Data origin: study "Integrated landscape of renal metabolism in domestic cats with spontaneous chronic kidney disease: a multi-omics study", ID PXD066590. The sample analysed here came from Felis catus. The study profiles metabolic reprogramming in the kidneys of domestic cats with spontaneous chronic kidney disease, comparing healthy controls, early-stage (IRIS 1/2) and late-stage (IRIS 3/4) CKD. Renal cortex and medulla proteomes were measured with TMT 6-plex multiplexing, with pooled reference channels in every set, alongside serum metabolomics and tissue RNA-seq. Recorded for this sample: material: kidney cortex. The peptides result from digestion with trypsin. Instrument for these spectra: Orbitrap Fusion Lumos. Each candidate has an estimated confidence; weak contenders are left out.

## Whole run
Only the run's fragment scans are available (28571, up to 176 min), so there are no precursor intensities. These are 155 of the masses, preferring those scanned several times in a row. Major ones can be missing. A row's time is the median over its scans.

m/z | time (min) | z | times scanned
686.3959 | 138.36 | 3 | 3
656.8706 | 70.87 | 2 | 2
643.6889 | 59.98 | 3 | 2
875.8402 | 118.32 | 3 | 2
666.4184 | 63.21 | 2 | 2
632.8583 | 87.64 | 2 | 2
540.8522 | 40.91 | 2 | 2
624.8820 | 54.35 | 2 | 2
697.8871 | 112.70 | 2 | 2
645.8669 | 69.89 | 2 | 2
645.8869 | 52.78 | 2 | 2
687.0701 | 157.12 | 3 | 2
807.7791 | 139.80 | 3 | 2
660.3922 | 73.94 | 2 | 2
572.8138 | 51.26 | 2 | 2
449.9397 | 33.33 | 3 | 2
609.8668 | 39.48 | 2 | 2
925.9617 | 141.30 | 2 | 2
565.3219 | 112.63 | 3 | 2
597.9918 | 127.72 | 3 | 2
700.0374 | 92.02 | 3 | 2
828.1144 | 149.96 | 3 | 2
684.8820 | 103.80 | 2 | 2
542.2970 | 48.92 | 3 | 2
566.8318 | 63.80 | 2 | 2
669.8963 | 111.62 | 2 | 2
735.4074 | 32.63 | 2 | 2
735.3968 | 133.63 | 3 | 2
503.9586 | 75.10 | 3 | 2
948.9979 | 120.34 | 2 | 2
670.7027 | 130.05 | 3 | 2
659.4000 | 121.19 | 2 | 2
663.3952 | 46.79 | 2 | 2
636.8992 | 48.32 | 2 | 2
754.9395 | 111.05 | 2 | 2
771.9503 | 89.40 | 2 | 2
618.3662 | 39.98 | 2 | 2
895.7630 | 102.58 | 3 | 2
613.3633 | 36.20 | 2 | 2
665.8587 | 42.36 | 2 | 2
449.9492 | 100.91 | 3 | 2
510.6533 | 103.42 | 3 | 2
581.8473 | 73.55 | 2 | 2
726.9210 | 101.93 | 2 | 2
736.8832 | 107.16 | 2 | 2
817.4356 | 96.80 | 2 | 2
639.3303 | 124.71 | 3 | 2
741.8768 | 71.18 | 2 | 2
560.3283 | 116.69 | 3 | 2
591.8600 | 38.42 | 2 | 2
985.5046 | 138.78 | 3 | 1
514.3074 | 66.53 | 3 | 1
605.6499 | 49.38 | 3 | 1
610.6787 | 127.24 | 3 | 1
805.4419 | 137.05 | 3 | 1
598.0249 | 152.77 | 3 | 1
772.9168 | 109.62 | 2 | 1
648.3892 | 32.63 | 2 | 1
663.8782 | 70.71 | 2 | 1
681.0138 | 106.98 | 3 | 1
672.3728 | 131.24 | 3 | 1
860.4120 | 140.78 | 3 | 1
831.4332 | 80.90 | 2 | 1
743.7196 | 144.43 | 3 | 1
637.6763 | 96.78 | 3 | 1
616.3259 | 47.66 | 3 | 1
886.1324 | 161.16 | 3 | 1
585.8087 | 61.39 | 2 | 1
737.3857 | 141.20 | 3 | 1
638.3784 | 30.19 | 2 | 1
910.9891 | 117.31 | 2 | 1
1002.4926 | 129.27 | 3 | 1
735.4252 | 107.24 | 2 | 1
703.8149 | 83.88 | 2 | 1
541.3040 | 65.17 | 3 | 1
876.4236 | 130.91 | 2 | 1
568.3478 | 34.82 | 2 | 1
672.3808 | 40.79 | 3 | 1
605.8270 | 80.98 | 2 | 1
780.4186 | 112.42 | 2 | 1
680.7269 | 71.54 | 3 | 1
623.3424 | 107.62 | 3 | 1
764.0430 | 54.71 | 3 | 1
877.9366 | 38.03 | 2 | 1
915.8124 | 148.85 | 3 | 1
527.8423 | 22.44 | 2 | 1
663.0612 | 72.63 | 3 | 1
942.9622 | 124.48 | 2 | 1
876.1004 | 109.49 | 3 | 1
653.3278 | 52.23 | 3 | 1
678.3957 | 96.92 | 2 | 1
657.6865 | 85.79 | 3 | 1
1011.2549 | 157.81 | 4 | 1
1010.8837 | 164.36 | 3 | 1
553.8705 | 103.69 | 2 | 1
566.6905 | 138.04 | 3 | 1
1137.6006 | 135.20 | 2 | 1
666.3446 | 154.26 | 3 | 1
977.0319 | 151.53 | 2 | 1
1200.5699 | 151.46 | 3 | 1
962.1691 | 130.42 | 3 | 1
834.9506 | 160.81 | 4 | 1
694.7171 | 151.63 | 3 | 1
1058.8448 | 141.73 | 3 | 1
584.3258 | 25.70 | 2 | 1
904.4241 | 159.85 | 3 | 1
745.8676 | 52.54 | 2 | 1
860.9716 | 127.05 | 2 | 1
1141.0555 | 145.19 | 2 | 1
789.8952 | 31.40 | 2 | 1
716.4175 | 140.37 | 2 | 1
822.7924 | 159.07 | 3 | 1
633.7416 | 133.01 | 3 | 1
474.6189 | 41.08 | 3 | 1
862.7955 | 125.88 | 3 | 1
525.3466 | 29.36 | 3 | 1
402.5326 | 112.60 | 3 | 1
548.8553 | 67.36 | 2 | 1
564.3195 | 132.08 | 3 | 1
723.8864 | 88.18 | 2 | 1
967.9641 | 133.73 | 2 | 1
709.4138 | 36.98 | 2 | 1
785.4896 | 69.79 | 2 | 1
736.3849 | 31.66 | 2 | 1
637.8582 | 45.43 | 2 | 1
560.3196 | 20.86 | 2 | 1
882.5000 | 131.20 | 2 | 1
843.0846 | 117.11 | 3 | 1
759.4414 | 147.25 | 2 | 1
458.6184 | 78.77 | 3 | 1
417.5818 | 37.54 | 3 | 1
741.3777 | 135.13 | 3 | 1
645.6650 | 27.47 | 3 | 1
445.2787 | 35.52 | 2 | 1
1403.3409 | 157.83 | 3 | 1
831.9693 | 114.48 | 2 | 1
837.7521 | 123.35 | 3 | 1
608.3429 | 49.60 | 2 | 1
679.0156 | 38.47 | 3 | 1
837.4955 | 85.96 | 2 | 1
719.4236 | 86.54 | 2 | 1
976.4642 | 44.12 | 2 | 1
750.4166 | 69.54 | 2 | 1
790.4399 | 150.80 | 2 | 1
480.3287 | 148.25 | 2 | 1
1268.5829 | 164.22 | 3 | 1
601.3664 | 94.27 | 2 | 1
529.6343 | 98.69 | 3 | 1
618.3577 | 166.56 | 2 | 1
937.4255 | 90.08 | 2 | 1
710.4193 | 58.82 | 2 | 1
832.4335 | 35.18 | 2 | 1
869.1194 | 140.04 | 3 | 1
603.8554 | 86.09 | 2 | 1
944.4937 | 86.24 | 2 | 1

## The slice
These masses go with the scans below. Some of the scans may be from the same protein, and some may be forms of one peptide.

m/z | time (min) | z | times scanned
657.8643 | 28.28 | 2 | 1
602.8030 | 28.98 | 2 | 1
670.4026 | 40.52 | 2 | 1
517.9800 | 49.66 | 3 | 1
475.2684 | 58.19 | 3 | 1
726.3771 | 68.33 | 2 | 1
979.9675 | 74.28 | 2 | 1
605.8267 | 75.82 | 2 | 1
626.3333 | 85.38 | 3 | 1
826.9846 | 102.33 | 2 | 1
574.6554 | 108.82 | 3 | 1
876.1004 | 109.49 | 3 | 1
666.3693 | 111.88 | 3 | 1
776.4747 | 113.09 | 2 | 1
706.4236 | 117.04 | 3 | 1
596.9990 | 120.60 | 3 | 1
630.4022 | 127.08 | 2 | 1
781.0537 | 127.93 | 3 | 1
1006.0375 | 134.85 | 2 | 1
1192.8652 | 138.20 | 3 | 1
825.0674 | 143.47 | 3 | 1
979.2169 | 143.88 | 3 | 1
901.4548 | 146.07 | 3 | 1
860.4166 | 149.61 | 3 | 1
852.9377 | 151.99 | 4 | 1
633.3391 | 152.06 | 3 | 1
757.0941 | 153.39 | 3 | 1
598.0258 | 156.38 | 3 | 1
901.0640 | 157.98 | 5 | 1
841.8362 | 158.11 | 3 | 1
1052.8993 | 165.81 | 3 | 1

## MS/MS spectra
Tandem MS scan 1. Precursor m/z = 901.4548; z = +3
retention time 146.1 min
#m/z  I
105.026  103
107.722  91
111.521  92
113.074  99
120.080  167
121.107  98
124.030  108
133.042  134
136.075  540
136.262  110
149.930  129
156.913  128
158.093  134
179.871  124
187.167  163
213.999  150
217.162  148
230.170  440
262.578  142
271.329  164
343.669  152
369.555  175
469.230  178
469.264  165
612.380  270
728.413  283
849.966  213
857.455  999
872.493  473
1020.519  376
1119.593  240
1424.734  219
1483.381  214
Sequences that fit: {"(tmt)-EGQALEYVC(cam)PSGFYPYPVQIR": "probable, 90%"}
Protein: Complement factor B (CFB, A0ABI7YSR0)
Labelled peaks:
b6: 857.455
immonium Y: 136.075
y7: 872.493
cleaved tag: 230.170
b7: 1020.519
b5: 728.413
y5: 612.380
b8: 1119.593
immonium F: 120.080
immonium C(cam): 133.042
y1-NH3: 158.093

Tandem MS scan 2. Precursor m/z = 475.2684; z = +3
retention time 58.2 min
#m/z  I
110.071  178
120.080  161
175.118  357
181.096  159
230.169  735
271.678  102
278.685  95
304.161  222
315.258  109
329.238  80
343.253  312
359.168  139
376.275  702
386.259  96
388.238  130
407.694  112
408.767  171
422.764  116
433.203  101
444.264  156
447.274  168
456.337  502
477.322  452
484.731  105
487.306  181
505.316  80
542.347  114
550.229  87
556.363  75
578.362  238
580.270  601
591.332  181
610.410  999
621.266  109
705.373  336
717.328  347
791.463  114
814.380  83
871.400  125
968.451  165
Sequences that fit: {"(tmt)-ILPGPHFEER": "confident, 99%"}
Protein: Vacuolar protein sorting-associated protein 33A (A0ABI8AHF8)
Labelled peaks:
b4: 610.410
cleaved tag: 230.169
y4: 580.270
b2: 456.337
y1: 175.118
y5: 717.328
b1: 343.253
y2: 304.161
immonium H: 110.071
y8: 968.451
immonium F: 120.080
y5++: 359.168
y7: 871.400
b6++: 422.764
y6++: 407.694
a1: 315.258
y8++: 484.731
y3: 433.203
y6: 814.380

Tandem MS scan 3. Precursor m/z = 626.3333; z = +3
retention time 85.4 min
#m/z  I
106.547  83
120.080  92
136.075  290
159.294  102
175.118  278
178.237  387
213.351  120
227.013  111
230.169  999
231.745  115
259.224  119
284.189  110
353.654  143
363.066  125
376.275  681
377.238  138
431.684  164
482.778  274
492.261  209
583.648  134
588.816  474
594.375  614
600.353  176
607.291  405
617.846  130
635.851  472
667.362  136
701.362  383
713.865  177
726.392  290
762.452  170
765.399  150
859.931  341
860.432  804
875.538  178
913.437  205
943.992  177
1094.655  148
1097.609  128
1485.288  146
Sequences that fit: {"(tmt)-FDDK(tmt)PDYSYLR": "confident, 99%"}
Protein: non-specific serine/threonine protein kinase (CSNK1D, A0ABI7WHJ9)
Labelled peaks:
cleaved tag: 230.169
b6++: 588.816
y8++: 635.851
b3: 607.291
y5: 701.362
immonium Y: 136.075
y1: 175.118
b4++: 482.778
b2: 492.261
y7: 913.437
b8++: 713.865
b1: 377.238
immonium F: 120.080

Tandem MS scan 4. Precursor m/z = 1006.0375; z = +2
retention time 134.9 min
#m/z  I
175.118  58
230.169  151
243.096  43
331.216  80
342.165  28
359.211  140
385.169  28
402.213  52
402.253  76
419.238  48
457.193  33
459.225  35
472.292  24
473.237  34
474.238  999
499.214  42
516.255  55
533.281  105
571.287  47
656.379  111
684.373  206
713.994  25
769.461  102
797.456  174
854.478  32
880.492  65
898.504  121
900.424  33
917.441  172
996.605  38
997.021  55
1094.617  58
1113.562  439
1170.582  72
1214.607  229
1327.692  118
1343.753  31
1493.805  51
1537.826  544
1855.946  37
Sequences that fit: {"(tmt)-EDPLLTPVPASENPFR": "confident, 99%"}
Protein: Guanine nucleotide-binding protein subunit gamma (GNG2, A0ABI7WGN8)
Labelled peaks:
b2: 474.238
y14: 1537.826
y10: 1113.562
y11: 1214.607
b4: 684.373
b5: 797.456
y8: 917.441
cleaved tag: 230.169
b1: 359.211
b6: 898.504
y12: 1327.692
a4: 656.379
y4: 533.281
a5: 769.461
a1: 331.216
b6-H2O: 880.492
y1: 175.118
b8: 1094.617
y4-NH3: 516.255
parent-H2O++: 997.021
y3-NH3: 402.213
y3: 419.238
b3: 571.287
int(PASEN): 499.214
y8++: 459.225
y8-NH3: 900.424
int(PASE): 385.169

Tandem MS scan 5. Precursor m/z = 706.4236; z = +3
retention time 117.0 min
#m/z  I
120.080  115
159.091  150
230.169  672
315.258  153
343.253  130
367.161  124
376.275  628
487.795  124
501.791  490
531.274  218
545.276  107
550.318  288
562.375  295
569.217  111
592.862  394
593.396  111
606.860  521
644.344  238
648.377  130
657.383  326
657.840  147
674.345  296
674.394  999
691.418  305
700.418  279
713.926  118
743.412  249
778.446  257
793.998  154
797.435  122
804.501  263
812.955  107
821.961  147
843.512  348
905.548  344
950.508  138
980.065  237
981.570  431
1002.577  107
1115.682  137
Sequences that fit: {"(tmt)-WDK(tmt)NPLTLESVK(tmt)": "confident, 99%"}
Protein: Phosphoglucomutase 2 (PGM2, A0ABI7YVM4)
Labelled peaks:
y4-NH3: 674.394
cleaved tag: 230.169
y1: 376.275
b6++: 606.860
b4++: 501.791
y6: 905.548
b7++: 657.383
y4: 691.418
y3: 562.375
b5++: 550.318
parent-H2O+++: 700.418
y5: 804.501
b9++: 778.446
b2: 531.274
y10++: 793.998
immonium W: 159.091
b10++: 821.961
y8: 1115.682
b7-H2O++: 648.377
b8++: 713.926
b10-H2O++: 812.955
b4: 1002.577

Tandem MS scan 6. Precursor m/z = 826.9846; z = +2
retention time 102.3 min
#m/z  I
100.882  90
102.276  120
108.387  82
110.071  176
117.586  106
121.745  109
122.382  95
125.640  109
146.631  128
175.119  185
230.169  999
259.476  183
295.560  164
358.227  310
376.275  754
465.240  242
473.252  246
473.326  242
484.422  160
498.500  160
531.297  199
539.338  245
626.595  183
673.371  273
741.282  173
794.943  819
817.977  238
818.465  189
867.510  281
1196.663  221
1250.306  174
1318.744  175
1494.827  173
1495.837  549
Sequences that fit: {"(tmt)-QVSELSQLYK(tmt)": "confident, 99%"}
Protein: Retinoic acid induced 14 (RAI14, A0ABI7Y6W0)
Labelled peaks:
cleaved tag: 230.169
y1: 376.275
b1: 358.227
y5: 867.510
b4: 673.371
y2: 539.338
parent-H2O++: 817.977
y8: 1196.663
parent-NH3++: 818.465

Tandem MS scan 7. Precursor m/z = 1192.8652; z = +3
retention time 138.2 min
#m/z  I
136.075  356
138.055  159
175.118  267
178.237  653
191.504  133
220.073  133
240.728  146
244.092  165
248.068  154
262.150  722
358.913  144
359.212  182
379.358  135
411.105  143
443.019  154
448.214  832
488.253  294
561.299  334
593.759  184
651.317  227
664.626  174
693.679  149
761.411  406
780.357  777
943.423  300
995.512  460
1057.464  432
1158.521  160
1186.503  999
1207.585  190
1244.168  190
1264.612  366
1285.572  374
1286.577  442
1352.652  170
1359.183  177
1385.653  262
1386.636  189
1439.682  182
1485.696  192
Sequences that fit: {"(tmt)-EEYEYNEVVTYSC(cam)DQSSGPDAYSLIGESR": "confident, 99%"}
Protein: Membrane cofactor protein (LOC102899273, A0ABI7W837)
Labelled peaks:
b7: 1186.503
y4: 448.214
b4: 780.357
y2: 262.150
y9: 995.512
b8 M+1: 1286.577
b6: 1057.464
y7: 761.411
b8: 1285.572
y12: 1264.612
immonium Y: 136.075
y5: 561.299
b5: 943.423
b2: 488.253
y1: 175.118
b3: 651.317
b10: 1485.696
y11: 1207.585
b1: 359.212
int(NE): 244.092
int(SC(cam)): 248.068
int(SC(cam)-CO): 220.073

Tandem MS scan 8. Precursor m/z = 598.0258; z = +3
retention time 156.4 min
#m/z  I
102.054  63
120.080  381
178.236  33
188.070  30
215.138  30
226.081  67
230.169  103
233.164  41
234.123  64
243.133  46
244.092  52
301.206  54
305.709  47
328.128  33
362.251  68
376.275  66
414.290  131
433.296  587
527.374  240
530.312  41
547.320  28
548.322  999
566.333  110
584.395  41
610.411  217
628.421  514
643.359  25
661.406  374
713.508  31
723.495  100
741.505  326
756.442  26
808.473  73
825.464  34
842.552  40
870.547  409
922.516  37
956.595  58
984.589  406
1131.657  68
Sequences that fit: {"(tmt)-ALLTLENFIN(deam)GK(tmt)": "confident, 99%"}
Protein: Aldehyde dehydrogenase domain-containing protein (ALDH8A1, A0ABI7X8L8)
Labelled peaks:
y3: 548.322
y2: 433.296
b4: 628.421
b6: 870.547
b7: 984.589
immonium F: 120.080
y4: 661.406
b5: 741.505
b3: 527.374
b4-H2O: 610.411
b2: 414.290
cleaved tag: 230.169
b5-H2O: 723.495
y5: 808.473
b8: 1131.657
int(EN-H2O): 226.081
y1: 376.275
immonium E: 102.054
a7: 956.595
b1: 301.206
int(EN): 244.092
int(LE): 243.133
y3-H2O: 530.312
a6: 842.552
y6: 922.516
a5: 713.508
int(LT): 215.138

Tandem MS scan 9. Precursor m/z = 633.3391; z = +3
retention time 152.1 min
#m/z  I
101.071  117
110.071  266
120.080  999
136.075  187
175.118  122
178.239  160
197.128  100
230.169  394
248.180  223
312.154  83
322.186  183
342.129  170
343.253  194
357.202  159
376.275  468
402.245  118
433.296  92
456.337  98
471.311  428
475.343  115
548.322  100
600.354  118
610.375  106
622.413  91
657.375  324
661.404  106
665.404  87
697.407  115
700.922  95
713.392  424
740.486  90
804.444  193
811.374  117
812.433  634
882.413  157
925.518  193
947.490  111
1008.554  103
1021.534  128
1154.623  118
Sequences that fit: {"(tmt)-EIQGFFSFPVDNLR": "confident, 98%"}
Protein: Phosphoribosyl pyrophosphate synthetase associated protein 1 (PRPSAP1, A0ABI7Y9D8)
Labelled peaks:
immonium F: 120.080
y6: 713.392
cleaved tag: 230.169
b4: 657.375
b5: 804.444
y6++: 357.202
y1: 175.118
y3: 402.245
b3: 600.354
immonium Q: 101.071
y8: 947.490
int(PVD): 312.154

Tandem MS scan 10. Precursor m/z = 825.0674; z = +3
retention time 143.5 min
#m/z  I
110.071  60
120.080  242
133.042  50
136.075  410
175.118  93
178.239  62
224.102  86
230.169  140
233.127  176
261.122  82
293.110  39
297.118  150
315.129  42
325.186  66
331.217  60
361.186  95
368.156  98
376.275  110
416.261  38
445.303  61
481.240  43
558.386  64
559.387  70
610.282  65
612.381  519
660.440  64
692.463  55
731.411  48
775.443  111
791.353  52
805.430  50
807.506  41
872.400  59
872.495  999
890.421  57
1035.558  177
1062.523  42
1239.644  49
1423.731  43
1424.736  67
Against scan 1, the neutral mass is about 229.16 Da lighter. The peaks in common include that scan's y5 and y7. Shifted by that mass: that scan's b7 to 791.353, b8 to 890.421.
Sequences that fit: {"EGQALEYVC(cam)PSGFYPYPVQIR": "confident, 99%"}
Protein: Complement factor B (CFB, A0ABI7YSR0)
Labelled peaks:
y7: 872.495
y5: 612.381
immonium Y: 136.075
immonium F: 120.080
y8: 1035.558
int(YP-CO): 233.127
b3-H2O: 297.118
y6: 775.443
b4-H2O: 368.156
y1: 175.118
int(YP): 261.122
y12 M+1: 1424.736
int(PVQ): 325.186
b6-H2O: 610.282
b8: 890.421
b7: 791.353
immonium C(cam): 133.042
y10: 1239.644
y12: 1423.731
b5-H2O: 481.240
b3: 315.129
int(EY): 293.110
y3: 416.261

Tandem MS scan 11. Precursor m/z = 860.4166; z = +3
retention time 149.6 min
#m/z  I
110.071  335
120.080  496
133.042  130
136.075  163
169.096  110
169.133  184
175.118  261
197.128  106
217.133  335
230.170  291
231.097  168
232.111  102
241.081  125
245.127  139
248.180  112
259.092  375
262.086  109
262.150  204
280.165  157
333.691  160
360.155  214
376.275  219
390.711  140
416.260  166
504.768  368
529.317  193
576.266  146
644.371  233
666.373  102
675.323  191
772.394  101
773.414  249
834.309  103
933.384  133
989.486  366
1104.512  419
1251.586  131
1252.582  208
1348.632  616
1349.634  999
Sequences that fit: {"EEIFGPVTC(cam)VVPFDSEEEVIQR": "confident, 99%"}
Protein: Aldehyde dehydrogenase domain-containing protein (ALDH8A1, A0ABI7X8L8)
Labelled peaks:
y11 M+1: 1349.634
y11: 1348.632
immonium F: 120.080
y9: 1104.512
b2: 259.092
y8: 989.486
int(PF-CO): 217.133
y1: 175.118
y6: 773.414
y5: 644.371
int(PFD): 360.155
int(PV-CO): 169.133
a2: 231.097
y3: 416.260
b5: 576.266
int(PF): 245.127
y10: 1251.586
immonium C(cam): 133.042
b2-H2O: 241.081
int(TC(cam)): 262.086
int(PV): 197.128

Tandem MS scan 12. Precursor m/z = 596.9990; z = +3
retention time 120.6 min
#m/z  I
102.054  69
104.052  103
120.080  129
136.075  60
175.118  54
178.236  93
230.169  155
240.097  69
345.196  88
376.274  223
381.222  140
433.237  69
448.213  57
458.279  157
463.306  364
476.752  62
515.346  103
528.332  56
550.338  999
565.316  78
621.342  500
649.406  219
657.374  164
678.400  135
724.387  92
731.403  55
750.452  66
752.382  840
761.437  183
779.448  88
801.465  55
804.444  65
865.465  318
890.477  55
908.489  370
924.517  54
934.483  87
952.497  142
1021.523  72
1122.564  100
Sequences that fit: {"(tmt)-DIYMLSSTVSSK(tmt)": "confident, 99%"}
Protein: Phosphoglucomutase 2 (PGM2, A0ABI7YVM4)
Labelled peaks:
y3: 550.338
b4: 752.382
b3: 621.342
y2: 463.306
b5: 865.465
y1: 376.274
y4: 649.406
b2: 458.279
cleaved tag: 230.169
b6: 952.497
immonium M: 104.052
b8-H2O: 1122.564
a4: 724.387
b1: 345.196
b6-H2O: 934.483
b7-H2O: 1021.523
y5: 750.452
immonium Y: 136.075
y7: 924.517

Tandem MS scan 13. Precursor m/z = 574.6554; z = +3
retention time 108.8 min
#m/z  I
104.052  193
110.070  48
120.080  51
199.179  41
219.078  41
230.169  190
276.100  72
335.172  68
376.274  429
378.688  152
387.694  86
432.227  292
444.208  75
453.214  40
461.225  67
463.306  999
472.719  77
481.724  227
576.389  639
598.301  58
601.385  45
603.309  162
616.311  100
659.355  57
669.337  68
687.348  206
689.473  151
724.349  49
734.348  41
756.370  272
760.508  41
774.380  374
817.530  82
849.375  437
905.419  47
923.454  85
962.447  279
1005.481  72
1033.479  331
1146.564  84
Sequences that fit: {"(tmt)-SDPSASMGALISK(tmt)": "confident, 99%"}
Protein: Aldehyde dehydrogenase domain-containing protein (ALDH8A1, A0ABI7X8L8)
Labelled peaks:
y2: 463.306
y3: 576.389
y1: 376.274
b6: 774.380
b9: 1033.479
b2: 432.227
b8: 962.447
b6-H2O: 756.370
b5: 687.348
immonium M: 104.052
cleaved tag: 230.169
y4: 689.473
b4: 616.311
b10: 1146.564
y6: 817.530
a9: 1005.481
int(SMG): 276.100
b5-H2O: 669.337
b4-H2O: 598.301
a5: 659.355
b7: 905.419
y5: 760.508
int(SM): 219.078

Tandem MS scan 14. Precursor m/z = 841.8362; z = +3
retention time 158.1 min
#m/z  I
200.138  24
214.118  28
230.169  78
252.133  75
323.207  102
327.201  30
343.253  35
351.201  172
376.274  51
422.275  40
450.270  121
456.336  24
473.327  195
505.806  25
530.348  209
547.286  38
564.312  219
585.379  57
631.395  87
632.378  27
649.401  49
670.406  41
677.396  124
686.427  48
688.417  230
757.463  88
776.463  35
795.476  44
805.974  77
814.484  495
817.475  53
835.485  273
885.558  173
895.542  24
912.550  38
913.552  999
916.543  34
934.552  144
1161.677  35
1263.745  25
Sequences that fit: {"(tmt)-LLETAGVPPGVVNIVFGTGPK(tmt)": "confident, 99%"}
Protein: Aldehyde dehydrogenase domain-containing protein (ALDH8A1, A0ABI7X8L8)
Labelled peaks:
b7: 913.552
b6: 814.484
y6: 835.485
y5: 688.417
int(PPGVVN): 564.312
y3: 530.348
y2: 473.327
a7: 885.558
int(GVPP): 351.201
y7: 934.552
int(PPGVV): 450.270
b5: 757.463
y4: 631.395
cleaved tag: 230.169
y14++: 805.974
int(PPG): 252.133
b3: 585.379
y6-H2O: 817.475
y1: 376.274
b4: 686.427
y5-H2O: 670.406
y9: 1161.677
b1: 343.253
y7-H2O: 916.543
int(VNI): 327.201
int(VN): 214.118
b11: 1263.745
b2: 456.336
b7-H2O: 895.542

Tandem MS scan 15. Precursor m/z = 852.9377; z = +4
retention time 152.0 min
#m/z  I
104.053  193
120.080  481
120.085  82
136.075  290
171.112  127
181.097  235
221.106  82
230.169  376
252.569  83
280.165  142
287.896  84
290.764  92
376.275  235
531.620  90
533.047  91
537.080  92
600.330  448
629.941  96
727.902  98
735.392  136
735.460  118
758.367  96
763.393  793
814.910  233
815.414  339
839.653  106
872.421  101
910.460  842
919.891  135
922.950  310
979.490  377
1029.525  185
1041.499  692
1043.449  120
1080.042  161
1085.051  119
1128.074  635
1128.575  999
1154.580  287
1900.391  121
Sequences that fit: {"(tmt)-NQAGYFMLPTVITDIK(tmt)DESC(cam)C(cam)MK(tmt)": "confident, 99%"}
Protein: Aldehyde dehydrogenase domain-containing protein (ALDH8A1, A0ABI7X8L8)
Labelled peaks:
y15++ M+1: 1128.575
b6: 910.460
b5: 763.393
b7: 1041.499
y15++: 1128.074
immonium F: 120.080
b4: 600.330
y12++: 979.490
cleaved tag: 230.169
y9++ M+1: 815.414
y11++: 922.950
immonium Y: 136.075
b8: 1154.580
y1: 376.275
y9++: 814.910
immonium M: 104.053
a5: 735.392
y6: 1043.449
y10++: 872.421
y8++: 758.367

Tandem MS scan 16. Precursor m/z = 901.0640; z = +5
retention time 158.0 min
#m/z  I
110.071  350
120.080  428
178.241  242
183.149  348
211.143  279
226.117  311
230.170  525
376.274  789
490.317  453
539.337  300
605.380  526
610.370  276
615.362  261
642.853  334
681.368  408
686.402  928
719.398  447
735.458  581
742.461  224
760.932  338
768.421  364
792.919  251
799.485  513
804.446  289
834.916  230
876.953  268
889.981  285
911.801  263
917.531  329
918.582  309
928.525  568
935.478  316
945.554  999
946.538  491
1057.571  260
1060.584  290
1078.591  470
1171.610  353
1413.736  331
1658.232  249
Sequences that fit: {"(tmt)-GISQAIEENLEPWPQ(deam)AWDDSLLNGSPLLHDPSASINK(tmt)": "possible, 45%", "(tmt)-GISQAIEENLEPWPQAWDDSLLN(deam)GSPLLHDPSASINK(tmt)": "possible, 40%", "(tmt)-GISQAIEENLEPWPQAWDDSLLNGSPLLHDPSASINK(tmt) via the M+1 peak": "unlikely, 5%"}
Protein: Phosphoglucomutase 2 (PGM2, A0ABI7YVM4)
Labelled peaks for the leading candidate:
y7: 945.554
b5: 686.402
y1: 376.274
b7: 928.525
cleaved tag: 230.170
b6: 799.485
y2: 490.317
b9: 1171.610
immonium H: 110.071
int(PL-CO): 183.149
y12++: 760.932
b11: 1413.736
y8: 1060.584
y13++: 804.446
y15++: 889.981
int(PL): 211.143
b4: 615.362
b8: 1057.571

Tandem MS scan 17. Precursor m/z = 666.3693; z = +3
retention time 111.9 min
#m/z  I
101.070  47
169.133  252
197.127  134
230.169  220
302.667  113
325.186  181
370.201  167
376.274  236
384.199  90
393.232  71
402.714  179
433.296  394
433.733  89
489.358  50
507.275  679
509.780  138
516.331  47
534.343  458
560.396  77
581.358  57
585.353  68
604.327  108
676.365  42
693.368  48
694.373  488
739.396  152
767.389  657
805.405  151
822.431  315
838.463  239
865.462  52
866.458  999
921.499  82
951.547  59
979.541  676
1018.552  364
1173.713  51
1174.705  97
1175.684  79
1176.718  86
Sequences that fit: {"(tmt)-YNPYVLPVQC(cam)TGK(tmt)": "confident, 99%"}
Protein: Sodium/potassium-transporting ATPase subunit beta (ATP1B1, A0ABI7W9M3)
Labelled peaks:
b5: 866.458
b2: 507.275
b6: 979.541
b4: 767.389
y4: 694.373
y3: 534.343
y2: 433.296
y7: 1018.552
y5: 822.431
int(PV-CO): 169.133
a5: 838.463
y1: 376.274
cleaved tag: 230.169
int(PVQ): 325.186
y5-H2O++: 402.714
a4: 739.396
y5-NH3: 805.405
y7++: 509.780
int(PV): 197.127
b3: 604.327
y6: 921.499
b1: 393.232
a6: 951.547
y3-H2O: 516.331
immonium Q: 101.070
y4-H2O: 676.365

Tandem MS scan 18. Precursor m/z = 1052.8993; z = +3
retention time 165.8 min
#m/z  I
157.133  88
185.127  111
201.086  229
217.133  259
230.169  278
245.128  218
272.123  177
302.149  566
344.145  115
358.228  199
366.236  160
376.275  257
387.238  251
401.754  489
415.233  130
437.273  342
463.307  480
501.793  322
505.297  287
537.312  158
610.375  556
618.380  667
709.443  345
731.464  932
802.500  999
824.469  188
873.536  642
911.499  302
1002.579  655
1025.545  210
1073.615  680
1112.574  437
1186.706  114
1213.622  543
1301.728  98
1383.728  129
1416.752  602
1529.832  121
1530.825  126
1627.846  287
Sequences that fit: {"(tmt)-QFLLAAEAIDDIPFGITSNSDVFSK(tmt)": "confident, 99%"}
Protein: Protein disulfide-isomerase (P4HB, A0ABI7YP54)
Labelled peaks:
b5: 802.500
b4: 731.464
b8: 1073.615
b3: 618.380
b7: 1002.579
b6: 873.536
b11: 1416.752
int(PFG): 302.149
y3: 610.375
y9: 1213.622
y2: 463.307
y8: 1112.574
y4: 709.443
y6: 911.499
y13: 1627.846
b2: 505.297
cleaved tag: 230.169
int(PF-CO): 217.133
y1: 376.275
int(AE): 201.086
int(PF): 245.128
y7: 1025.545
b1: 358.228
y5: 824.469
int(AAE): 272.123
int(IPFG): 415.233
y11: 1383.728
b12 M+1: 1530.825
b12: 1529.832
int(IDD): 344.145
b9: 1186.706
int(LA): 185.127
b10: 1301.728
int(LA-CO): 157.133

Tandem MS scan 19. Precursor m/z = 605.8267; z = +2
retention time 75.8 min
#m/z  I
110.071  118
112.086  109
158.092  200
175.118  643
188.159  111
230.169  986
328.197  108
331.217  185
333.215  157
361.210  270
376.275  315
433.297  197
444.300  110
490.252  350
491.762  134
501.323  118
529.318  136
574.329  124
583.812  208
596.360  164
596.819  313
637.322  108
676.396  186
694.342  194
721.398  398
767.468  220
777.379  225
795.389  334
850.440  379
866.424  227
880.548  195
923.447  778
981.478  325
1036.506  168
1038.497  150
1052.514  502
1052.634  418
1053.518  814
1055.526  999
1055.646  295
Sequences that fit: {"(tmt)-MEFGTAGLR": "confident, 99%"}
Protein: Phosphoglucomutase 2 (PGM2, A0ABI7YVM4)
Labelled peaks:
cleaved tag: 230.169
b7: 923.447
y1: 175.118
y7: 721.398
y8: 850.440
b2: 490.252
b5: 795.389
parent-H2O++: 596.819
b1: 361.210
b6: 866.424
b5-H2O: 777.379
y1-NH3: 158.092
b4: 694.342
a1: 333.215
y6: 574.329
immonium R-NH3: 112.086
y3-NH3: 328.197
b3: 637.322

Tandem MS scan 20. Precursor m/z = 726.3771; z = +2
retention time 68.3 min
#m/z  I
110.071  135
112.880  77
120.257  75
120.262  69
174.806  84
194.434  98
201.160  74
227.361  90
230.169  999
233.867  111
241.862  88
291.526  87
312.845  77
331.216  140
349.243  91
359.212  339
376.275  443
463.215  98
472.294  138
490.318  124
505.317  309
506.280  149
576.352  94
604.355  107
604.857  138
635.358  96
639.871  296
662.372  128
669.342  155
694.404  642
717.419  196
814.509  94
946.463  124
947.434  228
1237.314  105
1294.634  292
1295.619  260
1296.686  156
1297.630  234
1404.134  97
Sequences that fit: {"(tmt)-EFYYDEK(tmt)": "probable, 95%"}
Protein: V-type proton ATPase subunit C (ATP6V1C2, A0ABI7X4D4)
Labelled peaks:
cleaved tag: 230.169
y1: 376.275
b1: 359.212
y2: 505.317
b5: 947.434
b3: 669.342
b2: 506.280
a1: 331.216
y5: 946.463

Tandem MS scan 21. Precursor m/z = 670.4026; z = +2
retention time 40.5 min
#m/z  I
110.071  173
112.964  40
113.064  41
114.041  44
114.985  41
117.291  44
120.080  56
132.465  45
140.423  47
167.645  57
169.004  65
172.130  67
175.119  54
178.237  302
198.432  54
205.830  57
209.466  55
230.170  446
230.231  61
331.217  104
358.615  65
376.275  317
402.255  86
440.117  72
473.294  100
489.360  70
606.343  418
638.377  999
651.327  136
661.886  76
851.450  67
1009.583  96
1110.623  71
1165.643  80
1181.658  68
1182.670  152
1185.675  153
Sequences that fit: {"(tmt)-TAAYNTLK(tmt)": "probable, 95%"}
Protein: V-type proton ATPase subunit C (ATP6V1C2, A0ABI7X4D4)
Labelled peaks:
cleaved tag: 230.170
y1: 376.275
b1: 331.217
b3: 473.294
y7: 1009.583
b2: 402.255
parent-NH3++: 661.886
y2: 489.360
b6: 851.450

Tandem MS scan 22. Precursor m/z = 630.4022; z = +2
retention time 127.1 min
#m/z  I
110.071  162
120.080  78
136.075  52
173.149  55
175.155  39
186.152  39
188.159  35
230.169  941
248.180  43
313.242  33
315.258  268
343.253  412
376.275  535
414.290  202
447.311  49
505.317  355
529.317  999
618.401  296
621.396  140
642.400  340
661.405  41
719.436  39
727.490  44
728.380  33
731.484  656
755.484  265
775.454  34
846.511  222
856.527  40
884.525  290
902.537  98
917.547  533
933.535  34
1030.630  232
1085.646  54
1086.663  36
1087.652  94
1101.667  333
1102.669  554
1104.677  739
Sequences that fit: {"(tmt)-LADLLEK(tmt)": "confident, 98%"}
Protein: Aldehyde dehydrogenase domain-containing protein (ALDH8A1, A0ABI7X8L8)
Labelled peaks:
b3: 529.317
cleaved tag: 230.169
y4: 731.484
y1: 376.275
y6: 917.547
b1: 343.253
y2: 505.317
b4: 642.400
y3: 618.401
b6: 884.525
a1: 315.258
b5: 755.484
y5: 846.511
b2: 414.290
parent-H2O++: 621.396
a5: 727.490
a6: 856.527

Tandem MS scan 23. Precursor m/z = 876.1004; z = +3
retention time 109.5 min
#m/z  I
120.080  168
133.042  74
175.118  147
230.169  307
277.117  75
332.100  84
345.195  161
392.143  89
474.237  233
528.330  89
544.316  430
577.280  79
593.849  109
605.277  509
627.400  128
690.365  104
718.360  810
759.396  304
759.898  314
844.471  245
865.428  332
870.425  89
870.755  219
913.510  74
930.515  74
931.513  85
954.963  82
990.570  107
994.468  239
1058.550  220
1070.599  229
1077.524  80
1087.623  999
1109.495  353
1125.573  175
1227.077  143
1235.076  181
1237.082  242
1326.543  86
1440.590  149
Sequences that fit: {"(tmt)-DEMIFEDC(cam)GNVPSEIK(tmt)ER": "confident, 99%"}
Protein: Sodium/potassium-transporting ATPase subunit beta (ATP1B1, A0ABI7W9M3)
Labelled peaks:
y7: 1087.623
b4: 718.360
b3: 605.277
y7++: 544.316
b7: 1109.495
b5: 865.428
y11++ M+1: 759.898
cleaved tag: 230.169
y11++: 759.396
b6: 994.468
b2: 474.237
y7-NH3: 1070.599
parent-NH3+++ M+1: 870.755
immonium F: 120.080
b1: 345.195
b10: 1440.590
y1: 175.118
y8++: 593.849
y6: 990.570
a4: 690.365
parent-NH3+++: 870.425
int(FED): 392.143
b9: 1326.543
int(C(cam)GN): 332.100
y14++: 954.963
a3: 577.280
int(FE): 277.117
int(PSEIK(tmt)E): 913.510
immonium C(cam): 133.042

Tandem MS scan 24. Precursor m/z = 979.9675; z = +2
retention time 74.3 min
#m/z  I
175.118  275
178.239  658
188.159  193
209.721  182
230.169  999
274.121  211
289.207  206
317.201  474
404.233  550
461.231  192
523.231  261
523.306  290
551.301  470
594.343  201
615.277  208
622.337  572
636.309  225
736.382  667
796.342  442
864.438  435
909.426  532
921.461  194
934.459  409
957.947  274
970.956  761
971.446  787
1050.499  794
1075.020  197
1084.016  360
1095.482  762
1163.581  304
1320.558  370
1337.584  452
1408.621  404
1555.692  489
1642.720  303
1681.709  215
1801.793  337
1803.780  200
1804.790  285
Sequences that fit: {"(tmt)-SSFANQGEIC(cam)LC(cam)TSR": "confident, 99%"}
Protein: Aldehyde dehydrogenase domain-containing protein (ALDH8A1, A0ABI7X8L8)
Labelled peaks:
cleaved tag: 230.169
b8: 1050.499
parent-NH3++: 971.446
y9: 1095.482
parent-H2O++: 970.956
b5: 736.382
b4: 622.337
b2: 404.233
y7: 909.426
y13: 1555.692
b1: 317.201
b3: 551.301
y11: 1337.584
y6: 796.342
b6: 864.438
y12: 1408.621
y11-NH3: 1320.558
b9: 1163.581
y14: 1642.720
a3: 523.306
y1: 175.118
y4: 523.231
y5: 636.309
int(IC(cam)): 274.121
a1: 289.207
a4: 594.343
b7: 921.461

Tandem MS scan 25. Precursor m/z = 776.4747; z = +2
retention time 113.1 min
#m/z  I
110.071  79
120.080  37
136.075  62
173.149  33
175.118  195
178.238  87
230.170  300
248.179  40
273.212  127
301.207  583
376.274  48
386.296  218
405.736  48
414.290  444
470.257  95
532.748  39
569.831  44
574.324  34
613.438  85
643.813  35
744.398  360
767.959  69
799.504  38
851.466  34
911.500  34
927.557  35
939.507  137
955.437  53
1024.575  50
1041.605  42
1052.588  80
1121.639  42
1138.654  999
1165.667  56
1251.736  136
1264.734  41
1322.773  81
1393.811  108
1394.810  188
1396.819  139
Sequences that fit: {"(tmt)-AIPNQGEILVIR": "confident, 99%"}
Protein: dynamin GTPase (DNM2, A0ABI8ALH0)
Labelled peaks:
y10: 1138.654
b1: 301.207
b2: 414.290
cleaved tag: 230.170
a2: 386.296
y1: 175.118
b7: 939.507
y11: 1251.736
a1: 273.212
y5: 613.438
b8: 1052.588
parent-NH3++: 767.959
b9: 1165.667
y9-NH3: 1024.575
y10++: 569.831
y9: 1041.605
b10: 1264.734
y7: 799.504
y8: 927.557

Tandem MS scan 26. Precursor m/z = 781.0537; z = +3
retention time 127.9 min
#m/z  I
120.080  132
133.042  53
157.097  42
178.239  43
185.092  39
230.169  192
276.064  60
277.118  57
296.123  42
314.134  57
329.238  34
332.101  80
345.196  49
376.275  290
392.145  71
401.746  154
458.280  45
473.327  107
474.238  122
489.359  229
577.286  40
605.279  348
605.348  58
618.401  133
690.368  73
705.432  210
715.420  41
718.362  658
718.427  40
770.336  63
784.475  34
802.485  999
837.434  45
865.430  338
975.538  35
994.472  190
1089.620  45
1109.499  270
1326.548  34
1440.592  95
Compared with scan 23, this peptide measures about 285.14 Da lighter. Recurring here: that scan's b2, b3, b4, b5, b6, b7, b9 and b10. Shifted by that mass, divided by the ion's charge: that scan's y6 to 705.432 (y4 here), y7 to 802.485 (y5 here), y7++ to 401.746 (y5++ here).
Sequences that fit: {"(tmt)-DEMIFEDC(cam)GNVPSEIK(tmt)": "confident, 99%"}
Protein: Sodium/potassium-transporting ATPase subunit beta (ATP1B1, A0ABI7W9M3)
Labelled peaks:
y5: 802.485
b4: 718.362
b3: 605.279
b5: 865.430
y1: 376.275
b7: 1109.499
y2: 489.359
y4: 705.432
cleaved tag: 230.169
b6: 994.472
y5++: 401.746
y3: 618.401
immonium F: 120.080
b2: 474.238
b10: 1440.592
int(C(cam)GN): 332.101
a4: 690.368
int(FED): 392.145
int(DC(cam)): 276.064
int(FE): 277.118
int(PSE): 314.134
immonium C(cam): 133.042
b1: 345.196
a5: 837.434
int(PSE-H2O): 296.123
int(PS-CO): 157.097
a3: 577.286
int(PS): 185.092
b9: 1326.548
y5-H2O: 784.475

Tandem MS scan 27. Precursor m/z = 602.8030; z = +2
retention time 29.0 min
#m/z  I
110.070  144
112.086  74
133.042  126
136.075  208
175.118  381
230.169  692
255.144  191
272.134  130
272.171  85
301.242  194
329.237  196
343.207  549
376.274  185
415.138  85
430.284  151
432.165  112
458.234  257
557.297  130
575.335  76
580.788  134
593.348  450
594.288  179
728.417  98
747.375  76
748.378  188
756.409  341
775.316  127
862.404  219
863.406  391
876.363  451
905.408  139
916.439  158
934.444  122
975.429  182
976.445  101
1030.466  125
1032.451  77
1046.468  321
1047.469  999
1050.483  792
Sequences that fit: {"(tmt)-VTYYC(cam)NR": "confident, 99%"}
Protein: Complement factor B (CFB, A0ABI7YSR0)
Labelled peaks:
cleaved tag: 230.169
y6: 876.363
b3: 593.348
y1: 175.118
b4: 756.409
immonium Y: 136.075
b1: 329.237
a1: 301.242
parent-NH3++: 594.288
b5: 916.439
b2: 430.284
y2-NH3: 272.134
y5: 775.316
immonium C(cam): 133.042
y3-NH3: 432.165
a4: 728.417
b3-H2O: 575.335
immonium R-NH3: 112.086

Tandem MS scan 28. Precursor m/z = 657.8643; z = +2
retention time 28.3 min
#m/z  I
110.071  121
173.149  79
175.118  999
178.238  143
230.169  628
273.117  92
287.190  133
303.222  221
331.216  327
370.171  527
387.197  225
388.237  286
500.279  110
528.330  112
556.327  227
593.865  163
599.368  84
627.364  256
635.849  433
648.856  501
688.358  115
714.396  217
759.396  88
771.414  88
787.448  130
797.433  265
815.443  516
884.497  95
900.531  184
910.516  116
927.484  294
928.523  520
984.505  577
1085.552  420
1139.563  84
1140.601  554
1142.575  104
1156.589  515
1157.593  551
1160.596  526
Sequences that fit: {"(tmt)-TGPAASTLPDR": "confident, 99%"}
Protein: Protein disulfide-isomerase (P4HB, A0ABI7YP54)
Labelled peaks:
y1: 175.118
cleaved tag: 230.169
y10: 984.505
b10: 1140.601
y3-NH3: 370.171
b8: 928.523
b7: 815.443
parent-H2O++: 648.856
b1: 331.216
y9: 927.484
b2: 388.237
b7-H2O: 797.433
b5: 627.364
b4: 556.327
y3: 387.197
a1: 303.222
b6: 714.396
a8: 900.531
a7: 787.448
b8-H2O: 910.516
y6: 688.358
a4: 528.330
y4: 500.279
y2-NH3: 273.117
y7: 759.396
a5: 599.368

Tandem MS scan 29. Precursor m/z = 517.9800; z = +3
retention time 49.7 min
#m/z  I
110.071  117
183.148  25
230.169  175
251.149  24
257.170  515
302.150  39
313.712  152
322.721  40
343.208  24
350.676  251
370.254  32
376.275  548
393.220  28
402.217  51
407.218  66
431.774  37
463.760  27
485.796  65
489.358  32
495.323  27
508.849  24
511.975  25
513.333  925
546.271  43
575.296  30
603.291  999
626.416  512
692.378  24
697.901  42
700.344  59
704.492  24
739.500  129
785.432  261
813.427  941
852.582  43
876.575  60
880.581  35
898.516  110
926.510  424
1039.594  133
Sequences that fit: {"(tmt)-GDSGGPLIIHK(tmt)": "confident, 99%"}
Protein: Complement factor B (CFB, A0ABI7YSR0)
Labelled peaks:
b5: 603.291
b7: 813.427
y2: 513.333
y1: 376.275
y2++: 257.170
y3: 626.416
b8: 926.510
a7: 785.432
cleaved tag: 230.169
y3++: 313.712
b9: 1039.594
y4: 739.500
immonium H: 110.071
a8: 898.516
b6: 700.344
b2: 402.217
b4: 546.271
y5: 852.582
y4++: 370.254
a5: 575.296
y7-NH3++: 495.323
parent-H2O+++: 511.975
int(IH): 251.149

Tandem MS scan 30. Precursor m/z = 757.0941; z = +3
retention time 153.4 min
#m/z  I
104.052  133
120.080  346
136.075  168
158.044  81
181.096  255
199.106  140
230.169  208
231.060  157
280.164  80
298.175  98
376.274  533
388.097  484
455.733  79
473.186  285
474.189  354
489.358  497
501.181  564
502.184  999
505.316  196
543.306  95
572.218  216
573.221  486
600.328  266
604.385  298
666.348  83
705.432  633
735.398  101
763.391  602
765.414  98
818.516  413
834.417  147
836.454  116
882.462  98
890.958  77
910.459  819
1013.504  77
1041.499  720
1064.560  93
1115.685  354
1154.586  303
Against scan 15, the neutral mass is about 1139.46 Da lighter. The peaks in common include that scan's b4, b5, b6, b7, b8 and y1.
Sequences that fit: {"(tmt)-NQAGYFMLPTVITDIK(tmt)": "confident, 99%"}
Protein: Aldehyde dehydrogenase domain-containing protein (ALDH8A1, A0ABI7X8L8)
Labelled peaks:
b6: 910.459
b7: 1041.499
y4: 705.432
b5: 763.391
y1: 376.274
y2: 489.358
y5: 818.516
y8: 1115.685
immonium F: 120.080
b8: 1154.586
y3: 604.385
b4: 600.328
int(PT-H2O): 181.096
cleaved tag: 230.169
immonium Y: 136.075
int(PT): 199.106
immonium M: 104.052
a5: 735.398
int(PTV): 298.175
a6: 882.462
b3: 543.306
int(PTV-H2O): 280.164
a7: 1013.504

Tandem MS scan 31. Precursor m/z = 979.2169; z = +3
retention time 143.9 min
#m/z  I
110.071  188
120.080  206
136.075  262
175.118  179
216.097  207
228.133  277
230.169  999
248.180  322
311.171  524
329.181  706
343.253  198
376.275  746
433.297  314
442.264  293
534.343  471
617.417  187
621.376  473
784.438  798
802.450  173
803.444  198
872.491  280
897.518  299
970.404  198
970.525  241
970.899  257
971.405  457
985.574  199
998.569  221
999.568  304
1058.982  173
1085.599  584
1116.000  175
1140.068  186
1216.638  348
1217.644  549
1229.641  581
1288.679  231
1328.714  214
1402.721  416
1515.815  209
Sequences that fit: {"(tmt)-LIEESAIDEVVVTNTIPHEIQK(tmt)": "probable, 90%"}
Protein: a variant or close relative of Phosphoribosyl pyrophosphate synthetase associated protein 1 (PRPSAP1, A0ABI7Y9D8)
Labelled peaks:
cleaved tag: 230.169
y1: 376.275
int(NTI): 329.181
b9: 1229.641
int(NTI-H2O): 311.171
y5++: 442.264
b6: 872.491
y21-NH3++: 1288.679
b10: 1328.714
b7: 985.574
b1: 343.253
immonium H: 110.071
y3: 617.417

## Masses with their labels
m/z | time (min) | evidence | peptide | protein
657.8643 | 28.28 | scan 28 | (tmt)-TGPAASTLPDR | P4HB
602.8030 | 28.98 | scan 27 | (tmt)-VTYYC(cam)NR | CFB
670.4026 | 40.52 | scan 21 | (tmt)-TAAYNTLK(tmt) | ATP6V1C2
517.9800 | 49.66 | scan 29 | (tmt)-GDSGGPLIIHK(tmt) | CFB
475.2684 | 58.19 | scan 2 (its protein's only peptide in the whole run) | (tmt)-ILPGPHFEER | Vacuolar protein sorting-associated protein 33A (A0ABI8AHF8) (rests on one peptide)
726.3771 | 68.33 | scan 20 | (tmt)-EFYYDEK(tmt) | ATP6V1C2
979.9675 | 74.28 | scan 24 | (tmt)-SSFANQGEIC(cam)LC(cam)TSR | ALDH8A1
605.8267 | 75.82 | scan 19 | (tmt)-MEFGTAGLR | PGM2
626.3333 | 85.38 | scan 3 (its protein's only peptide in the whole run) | (tmt)-FDDK(tmt)PDYSYLR | CSNK1D (rests on one peptide)
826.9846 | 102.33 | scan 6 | (tmt)-QVSELSQLYK(tmt) | RAI14
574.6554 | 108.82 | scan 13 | (tmt)-SDPSASMGALISK(tmt) | ALDH8A1
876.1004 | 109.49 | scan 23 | (tmt)-DEMIFEDC(cam)GNVPSEIK(tmt)ER | ATP1B1
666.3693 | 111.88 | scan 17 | (tmt)-YNPYVLPVQC(cam)TGK(tmt) | ATP1B1
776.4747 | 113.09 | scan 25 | (tmt)-AIPNQGEILVIR | DNM2
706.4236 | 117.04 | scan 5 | (tmt)-WDK(tmt)NPLTLESVK(tmt) | PGM2
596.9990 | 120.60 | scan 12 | (tmt)-DIYMLSSTVSSK(tmt) | PGM2
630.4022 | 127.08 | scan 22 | (tmt)-LADLLEK(tmt) | ALDH8A1
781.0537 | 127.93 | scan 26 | (tmt)-DEMIFEDC(cam)GNVPSEIK(tmt) | ATP1B1
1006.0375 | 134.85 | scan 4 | (tmt)-EDPLLTPVPASENPFR | GNG2
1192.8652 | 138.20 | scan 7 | (tmt)-EEYEYNEVVTYSC(cam)DQSSGPDAYSLIGESR | Membrane cofactor protein (A0ABI7W837)
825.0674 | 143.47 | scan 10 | EGQALEYVC(cam)PSGFYPYPVQIR | CFB
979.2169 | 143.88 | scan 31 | (tmt)-LIEESAIDEVVVTNTIPHEIQK(tmt) | a variant or close relative of PRPSAP1
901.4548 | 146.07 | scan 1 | (tmt)-EGQALEYVC(cam)PSGFYPYPVQIR | CFB
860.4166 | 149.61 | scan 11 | EEIFGPVTC(cam)VVPFDSEEEVIQR | ALDH8A1
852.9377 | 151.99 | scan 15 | (tmt)-NQAGYFMLPTVITDIK(tmt)DESC(cam)C(cam)MK(tmt) | ALDH8A1
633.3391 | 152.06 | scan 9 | (tmt)-EIQGFFSFPVDNLR | PRPSAP1
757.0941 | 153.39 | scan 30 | (tmt)-NQAGYFMLPTVITDIK(tmt) | ALDH8A1
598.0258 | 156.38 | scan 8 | (tmt)-ALLTLENFIN(deam)GK(tmt) | ALDH8A1
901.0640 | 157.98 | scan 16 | (tmt)-GISQAIEENLEPWPQ(deam)AWDDSLLNGSPLLHDPSASINK(tmt) (uncertain) | PGM2
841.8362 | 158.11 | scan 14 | (tmt)-LLETAGVPPGVVNIVFGTGPK(tmt) | ALDH8A1
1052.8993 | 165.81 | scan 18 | (tmt)-QFLLAAEAIDDIPFGITSNSDVFSK(tmt) | P4HB

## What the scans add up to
- Scans 1, 10, 27 and 29: 3 peptides of Complement factor B (CFB, A0ABI7YSR0). These scans cover residues 54-74, 187-193 and 700-710 of its 767 residues.
- Scans 5, 12, 16 and 19: 4 peptides of Phosphoglucomutase 2 (PGM2, A0ABI7YVM4). These scans cover residues 25-36, 55-63, 191-227 and 371-382 of its 612 residues.
- Scans 8, 11, 13, 14, 15, 22, 24 and 30: 8 peptides of Aldehyde dehydrogenase domain-containing protein (ALDH8A1, A0ABI7X8L8). These scans cover residues 37-48, 107-113, 224-244, 309-323, 351-363 and 398-442 of its 518 residues.
- Scans 9 and 31: 2 peptides of Phosphoribosyl pyrophosphate synthetase associated protein 1 (PRPSAP1, A0ABI7Y9D8) or of its close relatives.
- Scans 17, 23 and 26: 3 peptides of Sodium/potassium-transporting ATPase subunit beta (ATP1B1, A0ABI7W9M3). These scans cover residues 119-136 and 204-216 of its 303 residues.
- Scans 18 and 28: 2 peptides of Protein disulfide-isomerase (P4HB, A0ABI7YP54). These scans cover residues 135-145 and 173-197 of its 510 residues.
- Scans 20 and 21: 2 peptides of V-type proton ATPase subunit C (ATP6V1C2, A0ABI7X4D4). These scans cover residues 149-156 and 259-265 of its 489 residues.